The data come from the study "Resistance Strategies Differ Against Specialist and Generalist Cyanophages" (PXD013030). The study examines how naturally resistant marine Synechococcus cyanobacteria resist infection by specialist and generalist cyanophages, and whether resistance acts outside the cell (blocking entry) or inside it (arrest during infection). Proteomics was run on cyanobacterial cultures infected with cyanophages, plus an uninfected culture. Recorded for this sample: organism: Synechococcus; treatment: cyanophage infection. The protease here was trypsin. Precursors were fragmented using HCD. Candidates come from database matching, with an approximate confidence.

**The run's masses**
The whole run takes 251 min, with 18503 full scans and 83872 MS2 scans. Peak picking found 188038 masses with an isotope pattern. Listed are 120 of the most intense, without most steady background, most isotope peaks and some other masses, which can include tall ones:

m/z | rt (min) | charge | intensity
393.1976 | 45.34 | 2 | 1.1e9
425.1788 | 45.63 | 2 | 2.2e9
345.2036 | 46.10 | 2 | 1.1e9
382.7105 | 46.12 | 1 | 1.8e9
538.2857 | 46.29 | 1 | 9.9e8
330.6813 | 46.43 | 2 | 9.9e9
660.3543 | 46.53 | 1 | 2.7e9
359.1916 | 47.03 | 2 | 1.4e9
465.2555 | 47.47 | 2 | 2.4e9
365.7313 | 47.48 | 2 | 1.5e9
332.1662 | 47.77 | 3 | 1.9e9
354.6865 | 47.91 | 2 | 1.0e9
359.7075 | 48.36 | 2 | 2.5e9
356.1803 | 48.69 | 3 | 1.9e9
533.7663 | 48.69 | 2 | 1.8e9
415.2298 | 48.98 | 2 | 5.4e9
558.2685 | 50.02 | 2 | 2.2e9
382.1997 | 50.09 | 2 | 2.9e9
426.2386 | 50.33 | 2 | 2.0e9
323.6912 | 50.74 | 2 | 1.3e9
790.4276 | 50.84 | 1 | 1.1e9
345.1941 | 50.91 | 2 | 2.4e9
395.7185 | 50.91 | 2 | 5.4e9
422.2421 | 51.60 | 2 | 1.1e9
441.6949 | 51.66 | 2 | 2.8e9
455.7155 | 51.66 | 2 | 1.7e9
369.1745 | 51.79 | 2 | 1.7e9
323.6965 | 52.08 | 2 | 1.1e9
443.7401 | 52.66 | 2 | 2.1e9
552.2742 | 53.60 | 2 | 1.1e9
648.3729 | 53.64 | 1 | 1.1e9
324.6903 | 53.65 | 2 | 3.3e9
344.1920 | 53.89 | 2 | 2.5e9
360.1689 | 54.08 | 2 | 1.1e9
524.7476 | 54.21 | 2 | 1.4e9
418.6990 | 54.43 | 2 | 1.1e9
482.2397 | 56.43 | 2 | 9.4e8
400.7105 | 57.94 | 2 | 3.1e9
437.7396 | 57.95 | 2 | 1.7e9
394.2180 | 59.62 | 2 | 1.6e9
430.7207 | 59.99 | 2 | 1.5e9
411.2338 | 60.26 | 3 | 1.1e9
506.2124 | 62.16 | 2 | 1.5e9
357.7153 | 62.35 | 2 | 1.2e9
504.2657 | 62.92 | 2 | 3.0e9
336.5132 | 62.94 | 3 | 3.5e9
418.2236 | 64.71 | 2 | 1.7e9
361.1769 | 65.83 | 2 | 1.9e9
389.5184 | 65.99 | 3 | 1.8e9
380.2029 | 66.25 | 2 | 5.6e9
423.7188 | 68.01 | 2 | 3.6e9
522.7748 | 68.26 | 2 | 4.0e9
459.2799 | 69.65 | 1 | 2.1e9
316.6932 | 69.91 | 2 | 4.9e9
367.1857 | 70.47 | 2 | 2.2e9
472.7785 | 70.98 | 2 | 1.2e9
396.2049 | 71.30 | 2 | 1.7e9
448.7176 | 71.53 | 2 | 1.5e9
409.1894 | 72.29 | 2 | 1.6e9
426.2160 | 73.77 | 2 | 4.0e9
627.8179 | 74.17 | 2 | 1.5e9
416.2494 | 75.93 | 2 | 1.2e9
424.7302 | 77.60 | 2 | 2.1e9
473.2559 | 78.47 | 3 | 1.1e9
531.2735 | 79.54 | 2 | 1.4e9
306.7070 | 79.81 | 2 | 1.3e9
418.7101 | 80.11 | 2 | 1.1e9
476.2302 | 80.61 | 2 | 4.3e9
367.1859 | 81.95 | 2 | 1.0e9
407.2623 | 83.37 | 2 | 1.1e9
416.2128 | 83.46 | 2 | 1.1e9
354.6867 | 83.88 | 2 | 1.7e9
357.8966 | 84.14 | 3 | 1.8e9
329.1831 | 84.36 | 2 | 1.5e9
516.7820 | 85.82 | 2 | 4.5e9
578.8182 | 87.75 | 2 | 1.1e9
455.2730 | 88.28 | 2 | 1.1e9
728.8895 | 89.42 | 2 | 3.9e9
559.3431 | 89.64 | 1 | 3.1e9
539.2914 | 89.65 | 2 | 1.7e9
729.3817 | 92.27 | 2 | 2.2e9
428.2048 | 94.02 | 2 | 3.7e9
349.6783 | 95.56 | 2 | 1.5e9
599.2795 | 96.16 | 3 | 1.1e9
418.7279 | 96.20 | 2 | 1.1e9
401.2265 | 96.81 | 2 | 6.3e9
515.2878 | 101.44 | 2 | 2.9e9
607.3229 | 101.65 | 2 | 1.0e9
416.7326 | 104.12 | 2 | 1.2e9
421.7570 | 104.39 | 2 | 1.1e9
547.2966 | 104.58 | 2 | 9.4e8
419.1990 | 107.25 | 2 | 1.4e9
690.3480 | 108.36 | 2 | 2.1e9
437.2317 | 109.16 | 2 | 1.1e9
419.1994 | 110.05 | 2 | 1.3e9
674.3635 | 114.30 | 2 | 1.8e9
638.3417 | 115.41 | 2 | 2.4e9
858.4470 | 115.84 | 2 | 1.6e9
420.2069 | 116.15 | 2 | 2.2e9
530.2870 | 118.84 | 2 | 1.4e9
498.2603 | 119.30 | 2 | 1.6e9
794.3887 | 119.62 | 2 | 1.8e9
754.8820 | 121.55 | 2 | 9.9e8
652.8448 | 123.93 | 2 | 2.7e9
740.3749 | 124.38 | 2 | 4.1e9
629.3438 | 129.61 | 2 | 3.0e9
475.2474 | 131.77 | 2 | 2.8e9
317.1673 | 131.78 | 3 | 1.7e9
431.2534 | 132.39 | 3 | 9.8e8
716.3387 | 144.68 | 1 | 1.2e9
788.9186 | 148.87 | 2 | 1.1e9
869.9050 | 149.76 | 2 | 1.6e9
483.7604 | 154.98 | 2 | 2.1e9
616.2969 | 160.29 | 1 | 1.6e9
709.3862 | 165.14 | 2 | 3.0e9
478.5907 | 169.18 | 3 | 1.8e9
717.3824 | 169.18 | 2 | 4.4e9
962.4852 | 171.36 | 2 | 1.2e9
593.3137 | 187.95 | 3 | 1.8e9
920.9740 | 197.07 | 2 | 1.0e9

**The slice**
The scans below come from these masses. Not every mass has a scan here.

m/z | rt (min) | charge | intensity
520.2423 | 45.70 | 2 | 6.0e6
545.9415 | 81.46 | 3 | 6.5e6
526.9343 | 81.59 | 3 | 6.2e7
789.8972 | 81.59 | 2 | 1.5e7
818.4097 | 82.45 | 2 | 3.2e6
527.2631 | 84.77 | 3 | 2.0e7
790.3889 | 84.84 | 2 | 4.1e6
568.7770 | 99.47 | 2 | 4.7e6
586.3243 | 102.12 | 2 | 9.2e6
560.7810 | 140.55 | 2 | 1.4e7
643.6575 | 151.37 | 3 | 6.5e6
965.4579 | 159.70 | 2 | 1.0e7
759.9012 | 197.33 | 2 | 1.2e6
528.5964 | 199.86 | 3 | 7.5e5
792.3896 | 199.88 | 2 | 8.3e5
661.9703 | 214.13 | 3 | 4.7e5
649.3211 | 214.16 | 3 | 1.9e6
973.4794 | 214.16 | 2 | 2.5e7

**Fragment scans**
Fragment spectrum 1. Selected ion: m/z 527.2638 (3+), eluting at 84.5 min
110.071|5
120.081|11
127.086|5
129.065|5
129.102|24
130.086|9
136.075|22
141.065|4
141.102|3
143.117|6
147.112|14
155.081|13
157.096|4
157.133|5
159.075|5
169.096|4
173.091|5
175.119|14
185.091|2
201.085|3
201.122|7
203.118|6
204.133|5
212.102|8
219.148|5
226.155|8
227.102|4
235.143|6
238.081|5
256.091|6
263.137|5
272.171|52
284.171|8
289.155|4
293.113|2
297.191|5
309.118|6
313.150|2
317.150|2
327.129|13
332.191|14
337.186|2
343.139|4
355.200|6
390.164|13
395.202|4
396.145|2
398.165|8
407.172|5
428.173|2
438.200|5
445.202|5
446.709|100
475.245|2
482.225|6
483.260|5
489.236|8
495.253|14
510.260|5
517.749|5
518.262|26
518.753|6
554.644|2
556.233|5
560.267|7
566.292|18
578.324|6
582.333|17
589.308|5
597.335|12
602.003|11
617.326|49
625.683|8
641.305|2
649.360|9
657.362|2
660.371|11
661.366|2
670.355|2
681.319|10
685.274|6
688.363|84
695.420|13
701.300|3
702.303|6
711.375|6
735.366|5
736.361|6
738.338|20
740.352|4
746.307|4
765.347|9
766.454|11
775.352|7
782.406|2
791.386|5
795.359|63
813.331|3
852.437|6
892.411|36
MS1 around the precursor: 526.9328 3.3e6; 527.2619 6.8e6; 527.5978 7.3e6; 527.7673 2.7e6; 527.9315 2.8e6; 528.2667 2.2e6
First choice: KPEYVAPGGN(+0.98)AYGQK
How sure: 99%
Alternatives: none in contention
Ions assigned: 127.09 -> int PG-CO | 129.10 -> y1-H2O | 130.09 -> y1-NH3 | 136.08 -> imm(Y) | 147.11 -> y1 | 155.08 -> int PG | 169.10 -> b3-H2O 2+ | 212.10 -> int PGG | 226.16 -> b2 | 227.10 -> int PE | 235.14 -> int YV-CO | 263.14 -> int YV | 293.11 -> int EY | 327.13 -> int PGGN(+0.98) | 332.19 -> y3 | 337.19 -> b3-H2O | 390.16 -> int PEY | 398.17 -> int PGGN(+0.98)A | 438.20 -> y9-NH3 2+ | 446.71 -> y9 2+ | 482.23 -> y10 2+ | 489.24 -> int PEYV | 495.25 -> y4 | 518.26 -> b4 | 560.27 -> int PEYVA | 566.29 -> y5 | 617.33 -> b5 | 660.37 -> a6 | 670.36 -> b6-H2O | 681.32 -> y6 | 688.36 -> b6 | 738.34 -> y7 | 795.36 -> y8 | 892.41 -> y9

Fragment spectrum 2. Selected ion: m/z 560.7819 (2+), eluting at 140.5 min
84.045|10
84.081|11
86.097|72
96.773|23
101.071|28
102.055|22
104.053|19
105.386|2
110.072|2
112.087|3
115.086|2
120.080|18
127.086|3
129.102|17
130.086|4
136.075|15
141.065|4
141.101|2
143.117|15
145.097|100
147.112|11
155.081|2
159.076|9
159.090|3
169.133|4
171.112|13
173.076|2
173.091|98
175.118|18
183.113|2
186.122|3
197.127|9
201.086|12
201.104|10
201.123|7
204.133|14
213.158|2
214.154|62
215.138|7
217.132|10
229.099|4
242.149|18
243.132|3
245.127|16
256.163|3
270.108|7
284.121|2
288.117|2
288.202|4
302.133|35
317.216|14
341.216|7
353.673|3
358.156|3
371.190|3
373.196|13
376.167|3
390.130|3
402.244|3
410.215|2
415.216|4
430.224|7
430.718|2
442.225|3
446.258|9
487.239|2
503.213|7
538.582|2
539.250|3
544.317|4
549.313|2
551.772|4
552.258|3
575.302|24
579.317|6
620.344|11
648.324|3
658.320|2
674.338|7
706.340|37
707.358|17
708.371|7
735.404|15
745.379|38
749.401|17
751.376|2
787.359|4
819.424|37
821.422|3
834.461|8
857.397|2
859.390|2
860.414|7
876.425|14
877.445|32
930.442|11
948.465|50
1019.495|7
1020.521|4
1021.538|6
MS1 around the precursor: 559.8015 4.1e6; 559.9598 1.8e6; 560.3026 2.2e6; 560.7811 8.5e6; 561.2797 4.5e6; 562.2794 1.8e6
First choice: TAELMEELGK
How sure: 99%
Alternatives: none in contention
Ions assigned: 84.05 -> imm(E-H2O) | 84.08 -> imm(K-NH3) | 86.10 -> imm(L/I) | 102.06 -> imm(E) | 104.05 -> imm(M) | 129.10 -> y1-H2O | 130.09 -> y1-NH3 | 143.12 -> int LG-CO | 145.10 -> a2 | 147.11 -> y1 | 155.08 -> b2-H2O | 171.11 -> int LG | 173.09 -> b2 | 186.12 -> y2-H2O | 201.09 -> int AE | 204.13 -> y2 | 215.14 -> int EL-CO | 243.13 -> int EL | 284.12 -> b3-H2O | 302.13 -> b3 | 317.22 -> y3 | 353.67 -> y6 2+ | 390.13 -> int MEE | 410.22 -> y7 2+ | 415.22 -> b4 | 446.26 -> y4 | 503.21 -> int ELME | 551.77 -> prec-H2O 2+ | 575.30 -> y5 | 706.34 -> y6 | 819.42 -> y7 | 948.47 -> y8 | 1019.50 -> y9

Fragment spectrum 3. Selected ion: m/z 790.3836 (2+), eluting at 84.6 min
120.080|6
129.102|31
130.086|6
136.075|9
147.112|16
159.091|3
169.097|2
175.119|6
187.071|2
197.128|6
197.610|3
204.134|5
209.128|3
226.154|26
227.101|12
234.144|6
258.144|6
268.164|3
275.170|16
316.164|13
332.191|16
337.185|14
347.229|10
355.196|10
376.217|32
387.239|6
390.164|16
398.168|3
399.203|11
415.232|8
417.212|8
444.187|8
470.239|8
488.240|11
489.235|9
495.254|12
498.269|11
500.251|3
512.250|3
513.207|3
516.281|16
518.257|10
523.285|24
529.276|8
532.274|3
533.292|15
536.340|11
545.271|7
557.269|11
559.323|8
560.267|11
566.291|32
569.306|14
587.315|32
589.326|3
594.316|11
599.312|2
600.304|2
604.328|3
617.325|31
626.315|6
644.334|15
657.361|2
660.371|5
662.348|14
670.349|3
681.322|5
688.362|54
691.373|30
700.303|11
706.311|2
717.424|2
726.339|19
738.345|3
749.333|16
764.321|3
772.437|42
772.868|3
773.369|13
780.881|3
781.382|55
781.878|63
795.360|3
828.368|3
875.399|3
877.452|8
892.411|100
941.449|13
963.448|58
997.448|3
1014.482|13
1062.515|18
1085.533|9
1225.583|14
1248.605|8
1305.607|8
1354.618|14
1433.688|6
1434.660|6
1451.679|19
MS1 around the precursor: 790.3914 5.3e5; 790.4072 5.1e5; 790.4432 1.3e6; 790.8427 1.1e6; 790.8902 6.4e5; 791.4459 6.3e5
Same neutral mass as scan 1, in a different charge state and at about the same time. Shared peaks include scan 1's y1, y3, y4, y5, y6, y7, y8 and y9.
First choice: KPEYVAPGGN(+0.98)AYGQK
How sure: 90%
Alternatives: none in contention
Ions assigned: 129.10 -> y1-H2O | 130.09 -> y1-NH3 | 136.08 -> imm(Y) | 147.11 -> y1 | 169.10 -> int AP | 187.07 -> int N(+0.98)A | 209.13 -> b2-NH3 | 226.15 -> b2 | 227.10 -> int PE | 258.14 -> y2-NH3 | 268.16 -> int VAP | 275.17 -> y2 | 332.19 -> y3 | 337.19 -> b3-H2O | 355.20 -> b3 | 390.16 -> int PEY | 398.17 -> int PGGN(+0.98)A | 489.24 -> int PEYV | 495.25 -> y4 | 500.25 -> b4-H2O | 518.26 -> b4 | 560.27 -> int PEYVA | 566.29 -> y5 | 599.31 -> b5-H2O | 600.30 -> b5-NH3 | 617.33 -> b5 | 660.37 -> a6 | 670.35 -> b6-H2O | 681.32 -> y6 | 688.36 -> b6 | 726.34 -> y14 2+ | 738.35 -> y7 | 781.38 -> prec-H2O 2+ | 781.88 -> prec-NH3 2+ | 795.36 -> y8 | 892.41 -> y9 | 963.45 -> y10 | 997.45 -> b10-NH3 | 1014.48 -> b10 | 1062.52 -> y11 | 1085.53 -> b11 | 1225.58 -> y12 | 1305.61 -> b13 | 1354.62 -> y13 | 1434.66 -> y14-NH3 | 1451.68 -> y14

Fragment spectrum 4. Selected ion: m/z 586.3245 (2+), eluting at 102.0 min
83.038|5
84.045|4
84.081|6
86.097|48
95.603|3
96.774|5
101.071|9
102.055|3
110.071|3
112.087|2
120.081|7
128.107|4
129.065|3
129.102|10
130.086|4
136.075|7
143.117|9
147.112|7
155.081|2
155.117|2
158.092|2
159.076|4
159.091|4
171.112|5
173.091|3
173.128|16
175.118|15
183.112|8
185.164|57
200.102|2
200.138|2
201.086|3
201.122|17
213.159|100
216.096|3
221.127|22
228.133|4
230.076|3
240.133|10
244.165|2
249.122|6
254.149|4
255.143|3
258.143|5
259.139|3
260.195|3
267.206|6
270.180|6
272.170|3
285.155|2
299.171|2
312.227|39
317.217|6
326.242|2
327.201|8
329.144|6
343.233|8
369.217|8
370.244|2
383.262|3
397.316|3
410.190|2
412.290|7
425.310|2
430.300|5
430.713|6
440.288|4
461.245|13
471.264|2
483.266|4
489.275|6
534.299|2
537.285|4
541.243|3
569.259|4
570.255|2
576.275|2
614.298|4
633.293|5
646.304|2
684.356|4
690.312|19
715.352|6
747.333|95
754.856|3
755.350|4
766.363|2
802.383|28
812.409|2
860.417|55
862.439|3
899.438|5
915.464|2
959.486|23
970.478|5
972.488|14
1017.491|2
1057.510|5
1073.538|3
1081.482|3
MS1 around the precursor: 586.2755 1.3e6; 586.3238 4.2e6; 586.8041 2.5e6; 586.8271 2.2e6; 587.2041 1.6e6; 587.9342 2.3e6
First choice: VLVIGGGDGGTAR
How sure: 99%
Alternatives: none in contention
Ions assigned: 86.10 -> imm(L/I) | 112.09 -> imm(R-NH3) | 143.12 -> int IG-CO | 155.08 -> int TA-H2O | 158.09 -> y1-NH3 | 159.08 -> int GT | 171.11 -> int IG | 173.09 -> int TA | 175.12 -> y1 | 185.16 -> a2 | 213.16 -> b2 | 216.10 -> int GGT | 228.13 -> int IGG | 230.08 -> int GGD | 270.18 -> int VIG | 285.16 -> int IGGG | 312.23 -> b3 | 326.24 -> int LVI | 327.20 -> int VIGG | 383.26 -> int LVIG | 397.32 -> a4 | 425.31 -> b4 | 430.71 -> y10 2+ | 461.25 -> y5 | 576.28 -> y6 | 633.29 -> y7 | 690.31 -> y8 | 747.33 -> y9 | 860.42 -> y10 | 959.49 -> y11
Looks chimeric with: VTGISTMNPPR (2+), giving 201.12 -> b2 | 258.14 -> b3 | 272.17 -> y2 | 483.27 -> y4 | 715.35 -> y6 | 802.38 -> y7 | 915.46 -> y8 | 972.49 -> y9 | 1073.54 -> y10

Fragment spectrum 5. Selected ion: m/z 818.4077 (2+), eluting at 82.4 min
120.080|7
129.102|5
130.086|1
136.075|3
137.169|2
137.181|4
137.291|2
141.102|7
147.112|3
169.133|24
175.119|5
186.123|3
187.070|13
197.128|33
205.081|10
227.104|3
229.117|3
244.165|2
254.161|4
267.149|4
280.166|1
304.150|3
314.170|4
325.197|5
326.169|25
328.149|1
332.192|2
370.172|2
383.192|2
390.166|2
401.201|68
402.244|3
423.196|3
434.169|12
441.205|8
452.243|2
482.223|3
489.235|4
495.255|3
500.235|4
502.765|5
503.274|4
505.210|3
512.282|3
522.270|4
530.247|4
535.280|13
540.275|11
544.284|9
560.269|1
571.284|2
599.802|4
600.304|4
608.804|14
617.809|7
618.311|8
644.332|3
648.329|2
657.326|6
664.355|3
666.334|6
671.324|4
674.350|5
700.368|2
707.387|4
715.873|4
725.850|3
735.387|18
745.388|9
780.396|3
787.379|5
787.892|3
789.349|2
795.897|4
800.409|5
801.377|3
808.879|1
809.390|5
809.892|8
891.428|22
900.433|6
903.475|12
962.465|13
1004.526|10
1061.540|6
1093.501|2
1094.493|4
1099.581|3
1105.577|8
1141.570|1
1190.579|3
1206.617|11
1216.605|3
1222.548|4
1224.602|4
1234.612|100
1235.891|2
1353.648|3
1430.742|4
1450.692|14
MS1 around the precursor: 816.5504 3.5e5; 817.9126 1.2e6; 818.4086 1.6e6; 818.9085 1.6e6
Relative to scan 1, this peptide measures about 56.03 Da heavier. Shared peaks include scan 1's y1, y3 and y4.
First choice: K(+57.02)PEYVAPGGNAYGQK
How sure: 85%
Alternatives: (+57.02)-KPEYVAPGGNAYGQK, 5%
The doubt is over which residue is modified.
Ions assigned under the best match: 129.10 -> y1-H2O | 130.09 -> y1-NH3 | 136.08 -> imm(Y) | 147.11 -> y1 | 332.19 -> y3 | 495.26 -> y4 | 571.28 -> b11 2+ | 657.33 -> b5-NH3 | 674.35 -> b5 | 725.85 -> y14 2+ | 745.39 -> b6 | 809.89 -> prec-NH3 2+ | 891.43 -> y9 | 962.47 -> y10 | 1061.54 -> y11 | 1141.57 -> b11 | 1224.60 -> y12 | 1353.65 -> y13 | 1450.69 -> y14

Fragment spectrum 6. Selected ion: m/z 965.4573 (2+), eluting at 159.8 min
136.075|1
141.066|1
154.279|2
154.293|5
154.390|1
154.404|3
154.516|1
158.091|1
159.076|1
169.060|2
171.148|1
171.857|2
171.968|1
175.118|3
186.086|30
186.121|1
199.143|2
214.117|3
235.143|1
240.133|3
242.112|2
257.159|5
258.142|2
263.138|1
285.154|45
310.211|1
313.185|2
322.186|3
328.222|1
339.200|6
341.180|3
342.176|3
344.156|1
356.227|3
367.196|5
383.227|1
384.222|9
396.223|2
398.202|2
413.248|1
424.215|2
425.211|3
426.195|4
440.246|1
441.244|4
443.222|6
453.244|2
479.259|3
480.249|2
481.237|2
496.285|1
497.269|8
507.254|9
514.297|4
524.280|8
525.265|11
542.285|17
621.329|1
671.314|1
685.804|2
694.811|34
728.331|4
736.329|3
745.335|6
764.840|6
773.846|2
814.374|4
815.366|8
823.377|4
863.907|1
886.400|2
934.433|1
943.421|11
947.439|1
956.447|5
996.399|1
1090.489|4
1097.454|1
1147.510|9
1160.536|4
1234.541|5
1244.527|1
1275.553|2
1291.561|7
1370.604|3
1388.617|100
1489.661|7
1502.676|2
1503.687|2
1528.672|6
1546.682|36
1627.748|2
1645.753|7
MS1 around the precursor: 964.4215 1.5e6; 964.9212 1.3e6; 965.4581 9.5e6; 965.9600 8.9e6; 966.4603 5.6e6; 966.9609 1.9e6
First choice: ANVVGTPGSGFGASGEGYFR
How sure: 99%
Alternatives: none in contention
Ions assigned: 136.08 -> imm(Y) | 141.07 -> int GT-H2O | 158.09 -> a2 | 159.08 -> int GT | 169.06 -> b2-NH3 | 171.15 -> int VV-CO | 175.12 -> y1 | 186.09 -> b2 | 186.12 -> int NV-CO | 199.14 -> int VV | 214.12 -> int NV | 240.13 -> int VGT-H2O | 242.11 -> int PGS | 257.16 -> a3 | 258.14 -> int VGT | 285.15 -> b3 | 313.19 -> int NVV | 322.19 -> y2 | 356.23 -> a4 | 367.20 -> b4-NH3 | 384.22 -> b4 | 413.25 -> a5 | 424.22 -> b5-NH3 | 441.24 -> b5 | 514.30 -> a6 | 524.28 -> b6-H2O | 525.27 -> b6-NH3 | 542.29 -> b6 | 621.33 -> b7-H2O | 671.31 -> y5 | 685.80 -> y14-H2O 2+ | 694.81 -> y14 2+ | 728.33 -> y6 | 736.33 -> y15-H2O 2+ | 745.34 -> y15 2+ | 764.84 -> y16-H2O 2+ | 773.85 -> y16 2+ | 814.37 -> y17-H2O 2+ | 815.37 -> y7 | 823.38 -> y17 2+ | 863.91 -> y18-H2O 2+ | 886.40 -> y8 | 943.42 -> y9 | 956.45 -> prec-H2O 2+ | 1090.49 -> y10 | 1147.51 -> y11 | 1234.54 -> y12 | 1291.56 -> y13 | 1370.60 -> y14-H2O | 1489.66 -> y15 | 1528.67 -> y16-H2O | 1546.68 -> y16 | 1627.75 -> y17-H2O | 1645.75 -> y17

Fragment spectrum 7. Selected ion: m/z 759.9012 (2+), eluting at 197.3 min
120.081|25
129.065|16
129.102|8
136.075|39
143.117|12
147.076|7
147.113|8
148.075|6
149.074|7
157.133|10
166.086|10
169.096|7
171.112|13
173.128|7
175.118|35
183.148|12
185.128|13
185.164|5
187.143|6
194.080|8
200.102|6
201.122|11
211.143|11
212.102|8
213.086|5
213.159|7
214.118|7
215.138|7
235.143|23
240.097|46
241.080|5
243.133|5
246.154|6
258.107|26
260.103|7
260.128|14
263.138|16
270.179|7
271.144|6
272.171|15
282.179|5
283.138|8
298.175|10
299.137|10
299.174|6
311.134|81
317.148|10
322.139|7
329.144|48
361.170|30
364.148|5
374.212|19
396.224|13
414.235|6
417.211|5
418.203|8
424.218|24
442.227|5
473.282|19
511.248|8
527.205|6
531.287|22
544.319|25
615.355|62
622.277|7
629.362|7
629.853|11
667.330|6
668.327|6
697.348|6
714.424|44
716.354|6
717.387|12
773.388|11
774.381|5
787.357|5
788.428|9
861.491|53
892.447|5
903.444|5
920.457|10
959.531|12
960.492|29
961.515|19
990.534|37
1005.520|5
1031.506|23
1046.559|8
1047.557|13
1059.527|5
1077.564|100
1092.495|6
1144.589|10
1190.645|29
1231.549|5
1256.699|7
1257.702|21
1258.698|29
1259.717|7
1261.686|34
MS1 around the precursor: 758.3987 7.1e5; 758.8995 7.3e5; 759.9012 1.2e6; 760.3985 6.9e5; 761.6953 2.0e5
First choice: EQALSEFVAAVQAR
How sure: 99%
Alternatives: none in contention
Ions assigned: 120.08 -> imm(F) | 143.12 -> int VA-CO | 157.13 -> int AL-CO | 171.11 -> int VA | 173.13 -> int LS-CO | 175.12 -> y1 | 185.13 -> int AL | 200.10 -> int QA | 201.12 -> int LS | 240.10 -> b2-H2O | 241.08 -> b2-NH3 | 246.15 -> y2 | 258.11 -> b2 | 311.13 -> b3-H2O | 329.14 -> b3 | 364.15 -> int SEF | 374.21 -> y3 | 414.24 -> a4 | 424.22 -> b4-H2O | 442.23 -> b4 | 473.28 -> y4 | 511.25 -> b5-H2O | 544.32 -> y5 | 615.36 -> y6 | 714.42 -> y7 | 787.36 -> b7-H2O | 861.49 -> y8 | 990.53 -> y9 | 1077.56 -> y10 | 1190.65 -> y11 | 1261.69 -> y12
Looks chimeric with: MQPLSPAFIDQLR (2+), giving 260.10 -> b2 | 531.29 -> y4 | 959.53 -> y8 | 1046.56 -> y9 | 1256.70 -> y11

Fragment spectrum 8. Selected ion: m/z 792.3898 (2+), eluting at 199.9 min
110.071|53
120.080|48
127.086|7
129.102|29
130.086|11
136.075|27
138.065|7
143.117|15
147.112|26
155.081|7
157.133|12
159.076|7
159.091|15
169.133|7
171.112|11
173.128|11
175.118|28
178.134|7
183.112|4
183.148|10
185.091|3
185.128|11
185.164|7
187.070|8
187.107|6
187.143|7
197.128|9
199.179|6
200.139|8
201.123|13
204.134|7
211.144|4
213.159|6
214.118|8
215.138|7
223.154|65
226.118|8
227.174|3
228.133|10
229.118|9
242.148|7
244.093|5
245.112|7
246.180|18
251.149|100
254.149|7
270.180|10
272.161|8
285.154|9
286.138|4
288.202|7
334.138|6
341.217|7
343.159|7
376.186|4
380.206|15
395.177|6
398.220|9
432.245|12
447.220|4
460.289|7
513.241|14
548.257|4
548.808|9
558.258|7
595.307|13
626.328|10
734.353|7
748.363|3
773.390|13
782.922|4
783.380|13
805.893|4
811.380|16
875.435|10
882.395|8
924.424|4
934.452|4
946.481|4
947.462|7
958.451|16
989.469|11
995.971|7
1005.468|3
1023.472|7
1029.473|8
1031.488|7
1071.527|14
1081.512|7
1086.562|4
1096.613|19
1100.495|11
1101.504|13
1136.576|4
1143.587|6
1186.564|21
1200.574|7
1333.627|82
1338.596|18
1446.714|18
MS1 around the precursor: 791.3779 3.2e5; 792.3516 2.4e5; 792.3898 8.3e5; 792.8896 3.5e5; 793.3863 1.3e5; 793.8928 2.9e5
First choice: HLFDLFSEYGEVK
How sure: 99%
Alternatives: none in contention
Ions assigned: 110.07 -> imm(H) | 120.08 -> imm(F) | 129.10 -> y1-H2O | 130.09 -> y1-NH3 | 136.08 -> imm(Y) | 147.11 -> y1 | 159.08 -> int GE-CO | 187.07 -> int GE | 201.12 -> int DL-CO | 223.15 -> a2 | 229.12 -> int DL | 246.18 -> y2 | 251.15 -> b2 | 286.14 -> int GEV | 376.19 -> int LFD | 380.21 -> b3-H2O | 398.22 -> b3 | 432.25 -> y4 | 513.24 -> b4 | 595.31 -> y5 | 626.33 -> b5 | 773.39 -> b6 | 783.38 -> prec-H2O 2+ | 811.38 -> y7 | 958.45 -> y8 | 989.47 -> b8 | 1071.53 -> y9 | 1186.56 -> y10 | 1333.63 -> y11 | 1338.60 -> b11 | 1446.71 -> y12

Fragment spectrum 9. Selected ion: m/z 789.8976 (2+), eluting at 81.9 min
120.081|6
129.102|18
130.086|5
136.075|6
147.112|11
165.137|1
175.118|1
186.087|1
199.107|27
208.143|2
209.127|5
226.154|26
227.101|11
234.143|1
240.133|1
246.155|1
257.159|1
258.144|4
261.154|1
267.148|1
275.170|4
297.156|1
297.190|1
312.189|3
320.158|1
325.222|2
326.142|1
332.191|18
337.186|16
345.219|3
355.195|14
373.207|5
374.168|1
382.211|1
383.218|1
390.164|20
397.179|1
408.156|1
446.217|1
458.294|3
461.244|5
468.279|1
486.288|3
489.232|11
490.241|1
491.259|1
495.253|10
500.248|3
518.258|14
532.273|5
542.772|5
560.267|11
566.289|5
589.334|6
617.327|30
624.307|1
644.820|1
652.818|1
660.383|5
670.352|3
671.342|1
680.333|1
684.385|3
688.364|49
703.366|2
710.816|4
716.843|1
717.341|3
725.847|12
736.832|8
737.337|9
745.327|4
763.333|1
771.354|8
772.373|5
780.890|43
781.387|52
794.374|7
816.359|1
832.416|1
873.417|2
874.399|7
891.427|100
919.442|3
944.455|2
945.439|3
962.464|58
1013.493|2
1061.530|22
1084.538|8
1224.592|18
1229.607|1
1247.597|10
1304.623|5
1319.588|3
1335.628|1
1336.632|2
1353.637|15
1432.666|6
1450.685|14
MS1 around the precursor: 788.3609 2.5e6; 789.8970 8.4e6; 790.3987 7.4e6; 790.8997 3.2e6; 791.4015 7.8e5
Relative to scan 5, this peptide measures about 57.02 Da lighter. Recurring here: that scan's y4, y9, y10, y11, y12, y13, y14 and y14 2+. Moved by the same mass, divided by the ion's charge: scan 5's b5 to 617.33, b6 to 688.36, b11 to 1084.54, b11 2+ to 542.77.
First choice: KPEYVAPGGNAYGQK
How sure: 99%
Alternatives: none in contention
Ions assigned: 129.10 -> y1-H2O | 130.09 -> y1-NH3 | 136.08 -> imm(Y) | 147.11 -> y1 | 186.09 -> int NA | 199.11 -> int PE-CO | 208.14 -> b2-H2O | 209.13 -> b2-NH3 | 226.15 -> b2 | 227.10 -> int PE | 257.16 -> y2-H2O | 258.14 -> y2-NH3 | 275.17 -> y2 | 326.14 -> int PGGN | 332.19 -> y3 | 337.19 -> b3-H2O | 355.20 -> b3 | 390.16 -> int PEY | 397.18 -> int PGGNA | 446.22 -> y9 2+ | 489.23 -> int PEYV | 495.25 -> y4 | 500.25 -> b4-H2O | 518.26 -> b4 | 542.77 -> b11 2+ | 560.27 -> int PEYVA | 566.29 -> y5 | 589.33 -> a5 | 617.33 -> b5 | 624.31 -> b12 2+ | 652.82 -> b13 2+ | 670.35 -> b6-H2O | 671.34 -> b6-NH3 | 680.33 -> y6 | 688.36 -> b6 | 716.84 -> b14 2+ | 717.34 -> y14-NH3 2+ | 725.85 -> y14 2+ | 780.89 -> prec-H2O 2+ | 781.39 -> prec-NH3 2+ | 794.37 -> y8 | 874.40 -> y9-NH3 | 891.43 -> y9 | 945.44 -> y10-NH3 | 962.46 -> y10 | 1013.49 -> b10 | 1061.53 -> y11 | 1084.54 -> b11 | 1224.59 -> y12 | 1247.60 -> b12 | 1304.62 -> b13 | 1335.63 -> y13-H2O | 1336.63 -> y13-H2O iso1 | 1353.64 -> y13 | 1432.67 -> b14 | 1450.69 -> y14

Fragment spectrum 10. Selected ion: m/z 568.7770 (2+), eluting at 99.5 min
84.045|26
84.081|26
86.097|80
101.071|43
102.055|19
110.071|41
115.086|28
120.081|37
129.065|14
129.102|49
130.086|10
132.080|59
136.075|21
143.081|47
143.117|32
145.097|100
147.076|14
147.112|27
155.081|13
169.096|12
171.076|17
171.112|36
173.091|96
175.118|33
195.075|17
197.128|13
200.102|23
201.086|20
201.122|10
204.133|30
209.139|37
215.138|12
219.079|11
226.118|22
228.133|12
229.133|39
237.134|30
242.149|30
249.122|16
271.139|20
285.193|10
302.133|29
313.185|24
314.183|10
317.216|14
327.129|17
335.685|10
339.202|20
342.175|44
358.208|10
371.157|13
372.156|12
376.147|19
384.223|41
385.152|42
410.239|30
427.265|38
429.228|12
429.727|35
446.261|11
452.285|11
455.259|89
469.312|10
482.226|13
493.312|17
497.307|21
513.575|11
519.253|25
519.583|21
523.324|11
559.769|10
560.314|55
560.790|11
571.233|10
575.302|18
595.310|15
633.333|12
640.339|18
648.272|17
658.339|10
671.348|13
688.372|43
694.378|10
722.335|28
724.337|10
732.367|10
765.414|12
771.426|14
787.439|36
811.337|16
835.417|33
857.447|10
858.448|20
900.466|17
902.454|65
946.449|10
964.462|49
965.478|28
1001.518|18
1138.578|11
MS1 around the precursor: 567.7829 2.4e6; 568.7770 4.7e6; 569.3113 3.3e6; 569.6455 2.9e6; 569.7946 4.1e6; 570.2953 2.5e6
Compared with scan 2, this peptide measures about 15.99 Da heavier. Shared peaks include that scan's b2, b3, y1, y2, y3, y4 and y5. Shifted by that mass: scan 2's y6 to 722.34, y7 to 835.42, y8 to 964.46.
First choice: TAELM(+15.99)EELGK
How sure: 99%
Alternatives: none in contention
Ions assigned: 84.05 -> imm(E-H2O) | 84.08 -> imm(K-NH3) | 86.10 -> imm(L/I) | 102.06 -> imm(E) | 129.10 -> y1-H2O | 130.09 -> y1-NH3 | 145.10 -> a2 | 147.11 -> y1 | 155.08 -> b2-H2O | 173.09 -> b2 | 204.13 -> y2 | 302.13 -> b3 | 317.22 -> y3 | 429.23 -> y4-NH3 | 446.26 -> y4 | 559.77 -> prec-H2O 2+ | 575.30 -> y5 | 658.34 -> y6-CH4SO | 722.34 -> y6 | 771.43 -> y7-CH4SO | 835.42 -> y7 | 900.47 -> y8-CH4SO | 946.45 -> y8-H2O | 964.46 -> y8

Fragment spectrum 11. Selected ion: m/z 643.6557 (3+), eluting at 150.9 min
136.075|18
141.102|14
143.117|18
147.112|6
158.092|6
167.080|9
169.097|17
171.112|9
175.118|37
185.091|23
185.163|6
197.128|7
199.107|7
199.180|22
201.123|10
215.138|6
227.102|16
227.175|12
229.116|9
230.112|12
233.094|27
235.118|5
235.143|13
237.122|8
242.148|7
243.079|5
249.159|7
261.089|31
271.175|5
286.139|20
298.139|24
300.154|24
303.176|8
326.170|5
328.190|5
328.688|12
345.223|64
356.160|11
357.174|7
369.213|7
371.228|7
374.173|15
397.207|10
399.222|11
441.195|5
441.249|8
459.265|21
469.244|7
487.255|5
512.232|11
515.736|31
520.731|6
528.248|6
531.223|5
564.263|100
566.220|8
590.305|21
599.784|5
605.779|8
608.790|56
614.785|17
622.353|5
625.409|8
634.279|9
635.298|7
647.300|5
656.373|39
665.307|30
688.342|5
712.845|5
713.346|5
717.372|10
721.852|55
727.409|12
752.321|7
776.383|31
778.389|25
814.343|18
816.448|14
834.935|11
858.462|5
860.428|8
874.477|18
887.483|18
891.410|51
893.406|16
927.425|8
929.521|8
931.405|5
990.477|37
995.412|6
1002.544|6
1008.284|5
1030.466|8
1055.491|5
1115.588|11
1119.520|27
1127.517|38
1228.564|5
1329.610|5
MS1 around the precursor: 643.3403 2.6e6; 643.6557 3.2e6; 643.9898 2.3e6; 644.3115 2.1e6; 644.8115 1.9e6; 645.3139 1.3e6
First choice: EMLIITTPHDQEAFQR
How sure: 99%
Alternatives: none in contention
Ions assigned: 158.09 -> y1-NH3 | 175.12 -> y1 | 233.09 -> a2 | 243.08 -> b2-H2O | 261.09 -> b2 | 300.15 -> int TTP | 303.18 -> y2 | 356.16 -> b3-H2O | 374.17 -> b3 | 469.24 -> b4-H2O | 487.26 -> b4 | 515.74 -> y8 2+ | 564.26 -> y9 2+ | 605.78 -> y10-H2O 2+ | 614.79 -> y10 2+ | 665.31 -> y11 2+ | 712.85 -> y12-H2O 2+ | 713.35 -> y12-H2O 2+ iso1 | 721.85 -> y12 2+ | 834.94 -> y14 2+ | 893.41 -> y7 | 1030.47 -> y8 | 1127.52 -> y9 | 1228.56 -> y10 | 1329.61 -> y11
Looks chimeric with: APEVDWMGVQR (2+), giving 169.10 -> b2 | 298.14 -> b3 | 397.21 -> b4 | 459.27 -> y4 | 512.23 -> b5 | 590.31 -> y5 | 776.38 -> y6 | 891.41 -> y7 | 990.48 -> y8 | 1119.52 -> y9

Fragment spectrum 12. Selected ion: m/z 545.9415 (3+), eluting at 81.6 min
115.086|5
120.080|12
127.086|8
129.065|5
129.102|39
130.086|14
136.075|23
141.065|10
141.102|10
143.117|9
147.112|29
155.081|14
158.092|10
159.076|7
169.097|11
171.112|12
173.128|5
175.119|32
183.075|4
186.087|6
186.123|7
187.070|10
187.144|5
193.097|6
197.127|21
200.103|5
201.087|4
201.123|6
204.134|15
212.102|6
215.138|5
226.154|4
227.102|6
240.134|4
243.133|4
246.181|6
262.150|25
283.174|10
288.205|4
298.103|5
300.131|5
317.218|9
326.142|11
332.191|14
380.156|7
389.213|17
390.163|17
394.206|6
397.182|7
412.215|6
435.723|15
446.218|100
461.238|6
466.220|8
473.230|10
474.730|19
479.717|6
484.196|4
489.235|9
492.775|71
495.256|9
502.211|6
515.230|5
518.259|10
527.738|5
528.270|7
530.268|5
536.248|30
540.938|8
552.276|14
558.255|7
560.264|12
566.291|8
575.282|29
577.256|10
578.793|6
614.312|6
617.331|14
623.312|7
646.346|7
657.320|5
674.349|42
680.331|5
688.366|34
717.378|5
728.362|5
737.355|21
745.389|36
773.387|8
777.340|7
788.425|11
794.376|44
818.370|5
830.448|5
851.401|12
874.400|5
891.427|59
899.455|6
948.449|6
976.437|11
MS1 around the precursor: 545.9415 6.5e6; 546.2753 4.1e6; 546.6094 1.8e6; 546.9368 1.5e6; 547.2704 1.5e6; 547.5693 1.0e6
First choice: (+57.02)-KPEYVAPGGNAYGQK
How sure: 50%
Alternatives: K(+57.02)PEYVAPGGNAYGQK, 35%
The doubt is over which residue is modified.
Ions assigned under the best match: 129.10 -> y1-H2O | 130.09 -> y1-NH3 | 136.08 -> imm(Y) | 147.11 -> y1 | 186.12 -> b1 | 212.10 -> int PGG | 283.17 -> b2 | 300.13 -> int GGNA | 326.14 -> int PGGN | 332.19 -> y3 | 390.16 -> int PEY | 394.21 -> b3-H2O | 397.18 -> int PGGNA | 412.22 -> b3 | 446.22 -> y9 2+ | 489.24 -> int PEYV | 495.26 -> y4 | 558.26 -> b4-NH3 | 566.29 -> y5 | 575.28 -> b4 | 657.32 -> b5-NH3 | 674.35 -> b5 | 680.33 -> y6 | 728.36 -> b6-NH3 | 737.36 -> y7 | 745.39 -> b6 | 794.38 -> y8 | 874.40 -> y9-NH3 | 891.43 -> y9 | 899.46 -> b8

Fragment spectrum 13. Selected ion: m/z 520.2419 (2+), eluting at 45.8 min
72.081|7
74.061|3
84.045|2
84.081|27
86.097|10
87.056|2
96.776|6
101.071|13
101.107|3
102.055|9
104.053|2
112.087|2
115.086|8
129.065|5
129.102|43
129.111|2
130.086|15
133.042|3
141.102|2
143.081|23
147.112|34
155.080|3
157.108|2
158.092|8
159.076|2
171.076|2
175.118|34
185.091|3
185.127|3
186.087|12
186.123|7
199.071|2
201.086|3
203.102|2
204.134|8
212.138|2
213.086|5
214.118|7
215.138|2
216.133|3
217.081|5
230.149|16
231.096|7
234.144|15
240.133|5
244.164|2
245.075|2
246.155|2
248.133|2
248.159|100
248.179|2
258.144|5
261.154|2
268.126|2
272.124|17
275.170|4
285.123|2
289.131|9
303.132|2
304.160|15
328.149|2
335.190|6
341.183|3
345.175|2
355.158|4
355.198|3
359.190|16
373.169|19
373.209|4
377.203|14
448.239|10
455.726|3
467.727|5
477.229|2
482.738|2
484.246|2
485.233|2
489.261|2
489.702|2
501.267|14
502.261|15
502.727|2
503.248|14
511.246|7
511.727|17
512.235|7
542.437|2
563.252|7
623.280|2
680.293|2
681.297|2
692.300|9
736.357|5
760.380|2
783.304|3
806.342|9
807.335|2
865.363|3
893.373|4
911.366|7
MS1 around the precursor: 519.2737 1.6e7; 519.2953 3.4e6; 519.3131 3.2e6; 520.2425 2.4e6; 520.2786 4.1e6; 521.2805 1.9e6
First choice: RNYEENSK
How sure: 99%
Alternatives: none in contention
Ions assigned: 84.05 -> imm(E-H2O) | 84.08 -> imm(K-NH3) | 87.06 -> imm(N) | 101.11 -> imm(K) | 102.06 -> imm(E) | 112.09 -> imm(R-NH3) | 129.10 -> y1-H2O | 129.11 -> a1 | 130.09 -> y1-NH3 | 147.11 -> y1 | 216.13 -> y2-H2O | 234.14 -> y2 | 477.23 -> y4 | 511.73 -> prec-NH3 2+ | 563.25 -> b4 | 692.30 -> b5 | 806.34 -> b6 | 865.36 -> y7-H2O | 893.37 -> b7

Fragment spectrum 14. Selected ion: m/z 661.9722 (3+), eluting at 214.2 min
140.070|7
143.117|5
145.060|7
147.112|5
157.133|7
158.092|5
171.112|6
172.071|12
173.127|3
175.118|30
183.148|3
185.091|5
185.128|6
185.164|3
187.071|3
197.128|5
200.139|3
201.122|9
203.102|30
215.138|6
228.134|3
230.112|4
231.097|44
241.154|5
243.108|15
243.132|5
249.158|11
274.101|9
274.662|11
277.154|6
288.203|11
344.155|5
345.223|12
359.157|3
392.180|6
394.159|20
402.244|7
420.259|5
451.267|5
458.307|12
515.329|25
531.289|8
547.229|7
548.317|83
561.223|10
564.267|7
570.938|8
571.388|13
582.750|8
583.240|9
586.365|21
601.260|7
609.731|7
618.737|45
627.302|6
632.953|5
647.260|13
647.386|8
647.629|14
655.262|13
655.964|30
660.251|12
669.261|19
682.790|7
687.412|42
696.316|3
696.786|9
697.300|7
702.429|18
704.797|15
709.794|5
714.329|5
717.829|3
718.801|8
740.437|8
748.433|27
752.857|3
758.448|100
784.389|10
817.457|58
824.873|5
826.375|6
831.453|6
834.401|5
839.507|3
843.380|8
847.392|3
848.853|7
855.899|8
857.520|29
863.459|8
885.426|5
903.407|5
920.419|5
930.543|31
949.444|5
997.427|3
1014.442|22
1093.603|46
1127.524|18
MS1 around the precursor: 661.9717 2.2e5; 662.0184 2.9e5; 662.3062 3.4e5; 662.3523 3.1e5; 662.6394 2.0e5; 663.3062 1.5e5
First choice: SGEYLEVFGTDTVPYLR plus a calcium ion in place of two protons (+37.947 Da), site not determined
How sure: 90%
Alternatives: none in contention
Ions assigned: 145.06 -> b2 | 158.09 -> y1-NH3 | 175.12 -> y1 | 274.10 -> b3 | 274.66 -> y4 2+ | 288.20 -> y2 | 451.27 -> y3 | 531.29 -> y4-NH3 | 548.32 -> y4 | 570.94 -> y14 3+ | 632.95 -> y16 3+ | 647.39 -> y5 | 655.96 -> prec-H2O 3+ | 717.83 -> y12 2+ | 748.43 -> y6 | 847.39 -> y14-NH3 2+ | 855.90 -> y14 2+ | 863.46 -> y7 | 920.42 -> y15 2+

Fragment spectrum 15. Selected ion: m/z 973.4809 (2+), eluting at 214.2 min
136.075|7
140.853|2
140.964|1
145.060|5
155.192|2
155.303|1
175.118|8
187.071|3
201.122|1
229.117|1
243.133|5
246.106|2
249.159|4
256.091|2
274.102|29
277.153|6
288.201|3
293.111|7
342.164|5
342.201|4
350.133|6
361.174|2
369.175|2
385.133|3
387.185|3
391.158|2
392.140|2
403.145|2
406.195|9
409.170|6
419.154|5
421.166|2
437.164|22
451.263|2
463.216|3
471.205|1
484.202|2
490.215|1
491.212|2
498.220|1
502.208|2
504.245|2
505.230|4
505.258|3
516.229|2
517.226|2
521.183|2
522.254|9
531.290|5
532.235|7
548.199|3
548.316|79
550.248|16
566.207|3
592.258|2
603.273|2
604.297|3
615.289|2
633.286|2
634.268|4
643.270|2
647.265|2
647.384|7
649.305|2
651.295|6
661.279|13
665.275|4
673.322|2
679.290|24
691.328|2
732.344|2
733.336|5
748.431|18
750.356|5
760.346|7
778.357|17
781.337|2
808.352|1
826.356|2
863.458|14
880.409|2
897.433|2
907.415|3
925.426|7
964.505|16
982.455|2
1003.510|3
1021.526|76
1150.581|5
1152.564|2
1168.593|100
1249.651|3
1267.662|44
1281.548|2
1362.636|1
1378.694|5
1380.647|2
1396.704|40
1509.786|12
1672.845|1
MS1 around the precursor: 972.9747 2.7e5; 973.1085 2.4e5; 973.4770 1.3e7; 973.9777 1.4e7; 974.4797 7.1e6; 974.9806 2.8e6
Relative to scan 14, this peptide measures about 37.95 Da lighter. The peaks in common include that scan's b3, y1, y2, y3, y4, y5, y6 and y7.
First choice: SGEYLEVFGTDTVPYLR
How sure: 99%
Alternatives: none in contention
Ions assigned: 136.08 -> imm(Y) | 145.06 -> b2 | 175.12 -> y1 | 187.07 -> int GE | 201.12 -> int TV | 229.12 -> int EV | 243.13 -> int LE | 246.11 -> a3 | 249.16 -> int YL-CO | 256.09 -> b3-H2O | 274.10 -> b3 | 277.15 -> int YL | 288.20 -> y2 | 293.11 -> int EY | 342.20 -> int LEV | 350.13 -> int GEY | 406.20 -> int EYL | 409.17 -> a4 | 419.15 -> b4-H2O | 437.16 -> b4 | 451.26 -> y3 | 463.22 -> int GEYL | 522.25 -> a5 | 531.29 -> y4-NH3 | 532.24 -> b5-H2O | 548.32 -> y4 | 550.25 -> b5 | 647.38 -> y5 | 651.30 -> a6 | 661.28 -> b6-H2O | 679.29 -> b6 | 748.43 -> y6 | 760.35 -> b7-H2O | 778.36 -> b7 | 863.46 -> y7 | 897.43 -> a8 | 907.42 -> b8-H2O | 925.43 -> b8 | 964.51 -> y8 | 982.46 -> b9 | 1003.51 -> y9-H2O | 1021.53 -> y9 | 1150.58 -> y10-H2O | 1168.59 -> y10 | 1249.65 -> y11-H2O | 1267.66 -> y11 | 1281.55 -> b12-H2O | 1378.69 -> y12-H2O | 1396.70 -> y12 | 1509.79 -> y13 | 1672.85 -> y14

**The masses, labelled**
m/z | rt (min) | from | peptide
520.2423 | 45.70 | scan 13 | RNYEENSK
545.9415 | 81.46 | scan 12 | (+57.02)-KPEYVAPGGNAYGQK (site uncertain)
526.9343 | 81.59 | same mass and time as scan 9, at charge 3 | KPEYVAPGGNAYGQK
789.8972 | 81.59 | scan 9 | KPEYVAPGGNAYGQK
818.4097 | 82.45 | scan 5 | K(+57.02)PEYVAPGGNAYGQK (site uncertain)
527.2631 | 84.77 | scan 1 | KPEYVAPGGN(+0.98)AYGQK
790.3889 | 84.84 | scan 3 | KPEYVAPGGN(+0.98)AYGQK
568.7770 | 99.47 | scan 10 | TAELM(+15.99)EELGK
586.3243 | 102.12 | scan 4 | VLVIGGGDGGTAR
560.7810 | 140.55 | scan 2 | TAELMEELGK
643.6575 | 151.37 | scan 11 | EMLIITTPHDQEAFQR
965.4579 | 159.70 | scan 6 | ANVVGTPGSGFGASGEGYFR
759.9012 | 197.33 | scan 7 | EQALSEFVAAVQAR
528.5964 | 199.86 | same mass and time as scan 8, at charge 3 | HLFDLFSEYGEVK
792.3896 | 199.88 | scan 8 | HLFDLFSEYGEVK
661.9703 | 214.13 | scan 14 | SGEYLEVFGTDTVPYLR with a calcium ion in place of two protons (+37.947 Da); the site is not settled
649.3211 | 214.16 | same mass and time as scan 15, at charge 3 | SGEYLEVFGTDTVPYLR
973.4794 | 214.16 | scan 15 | SGEYLEVFGTDTVPYLR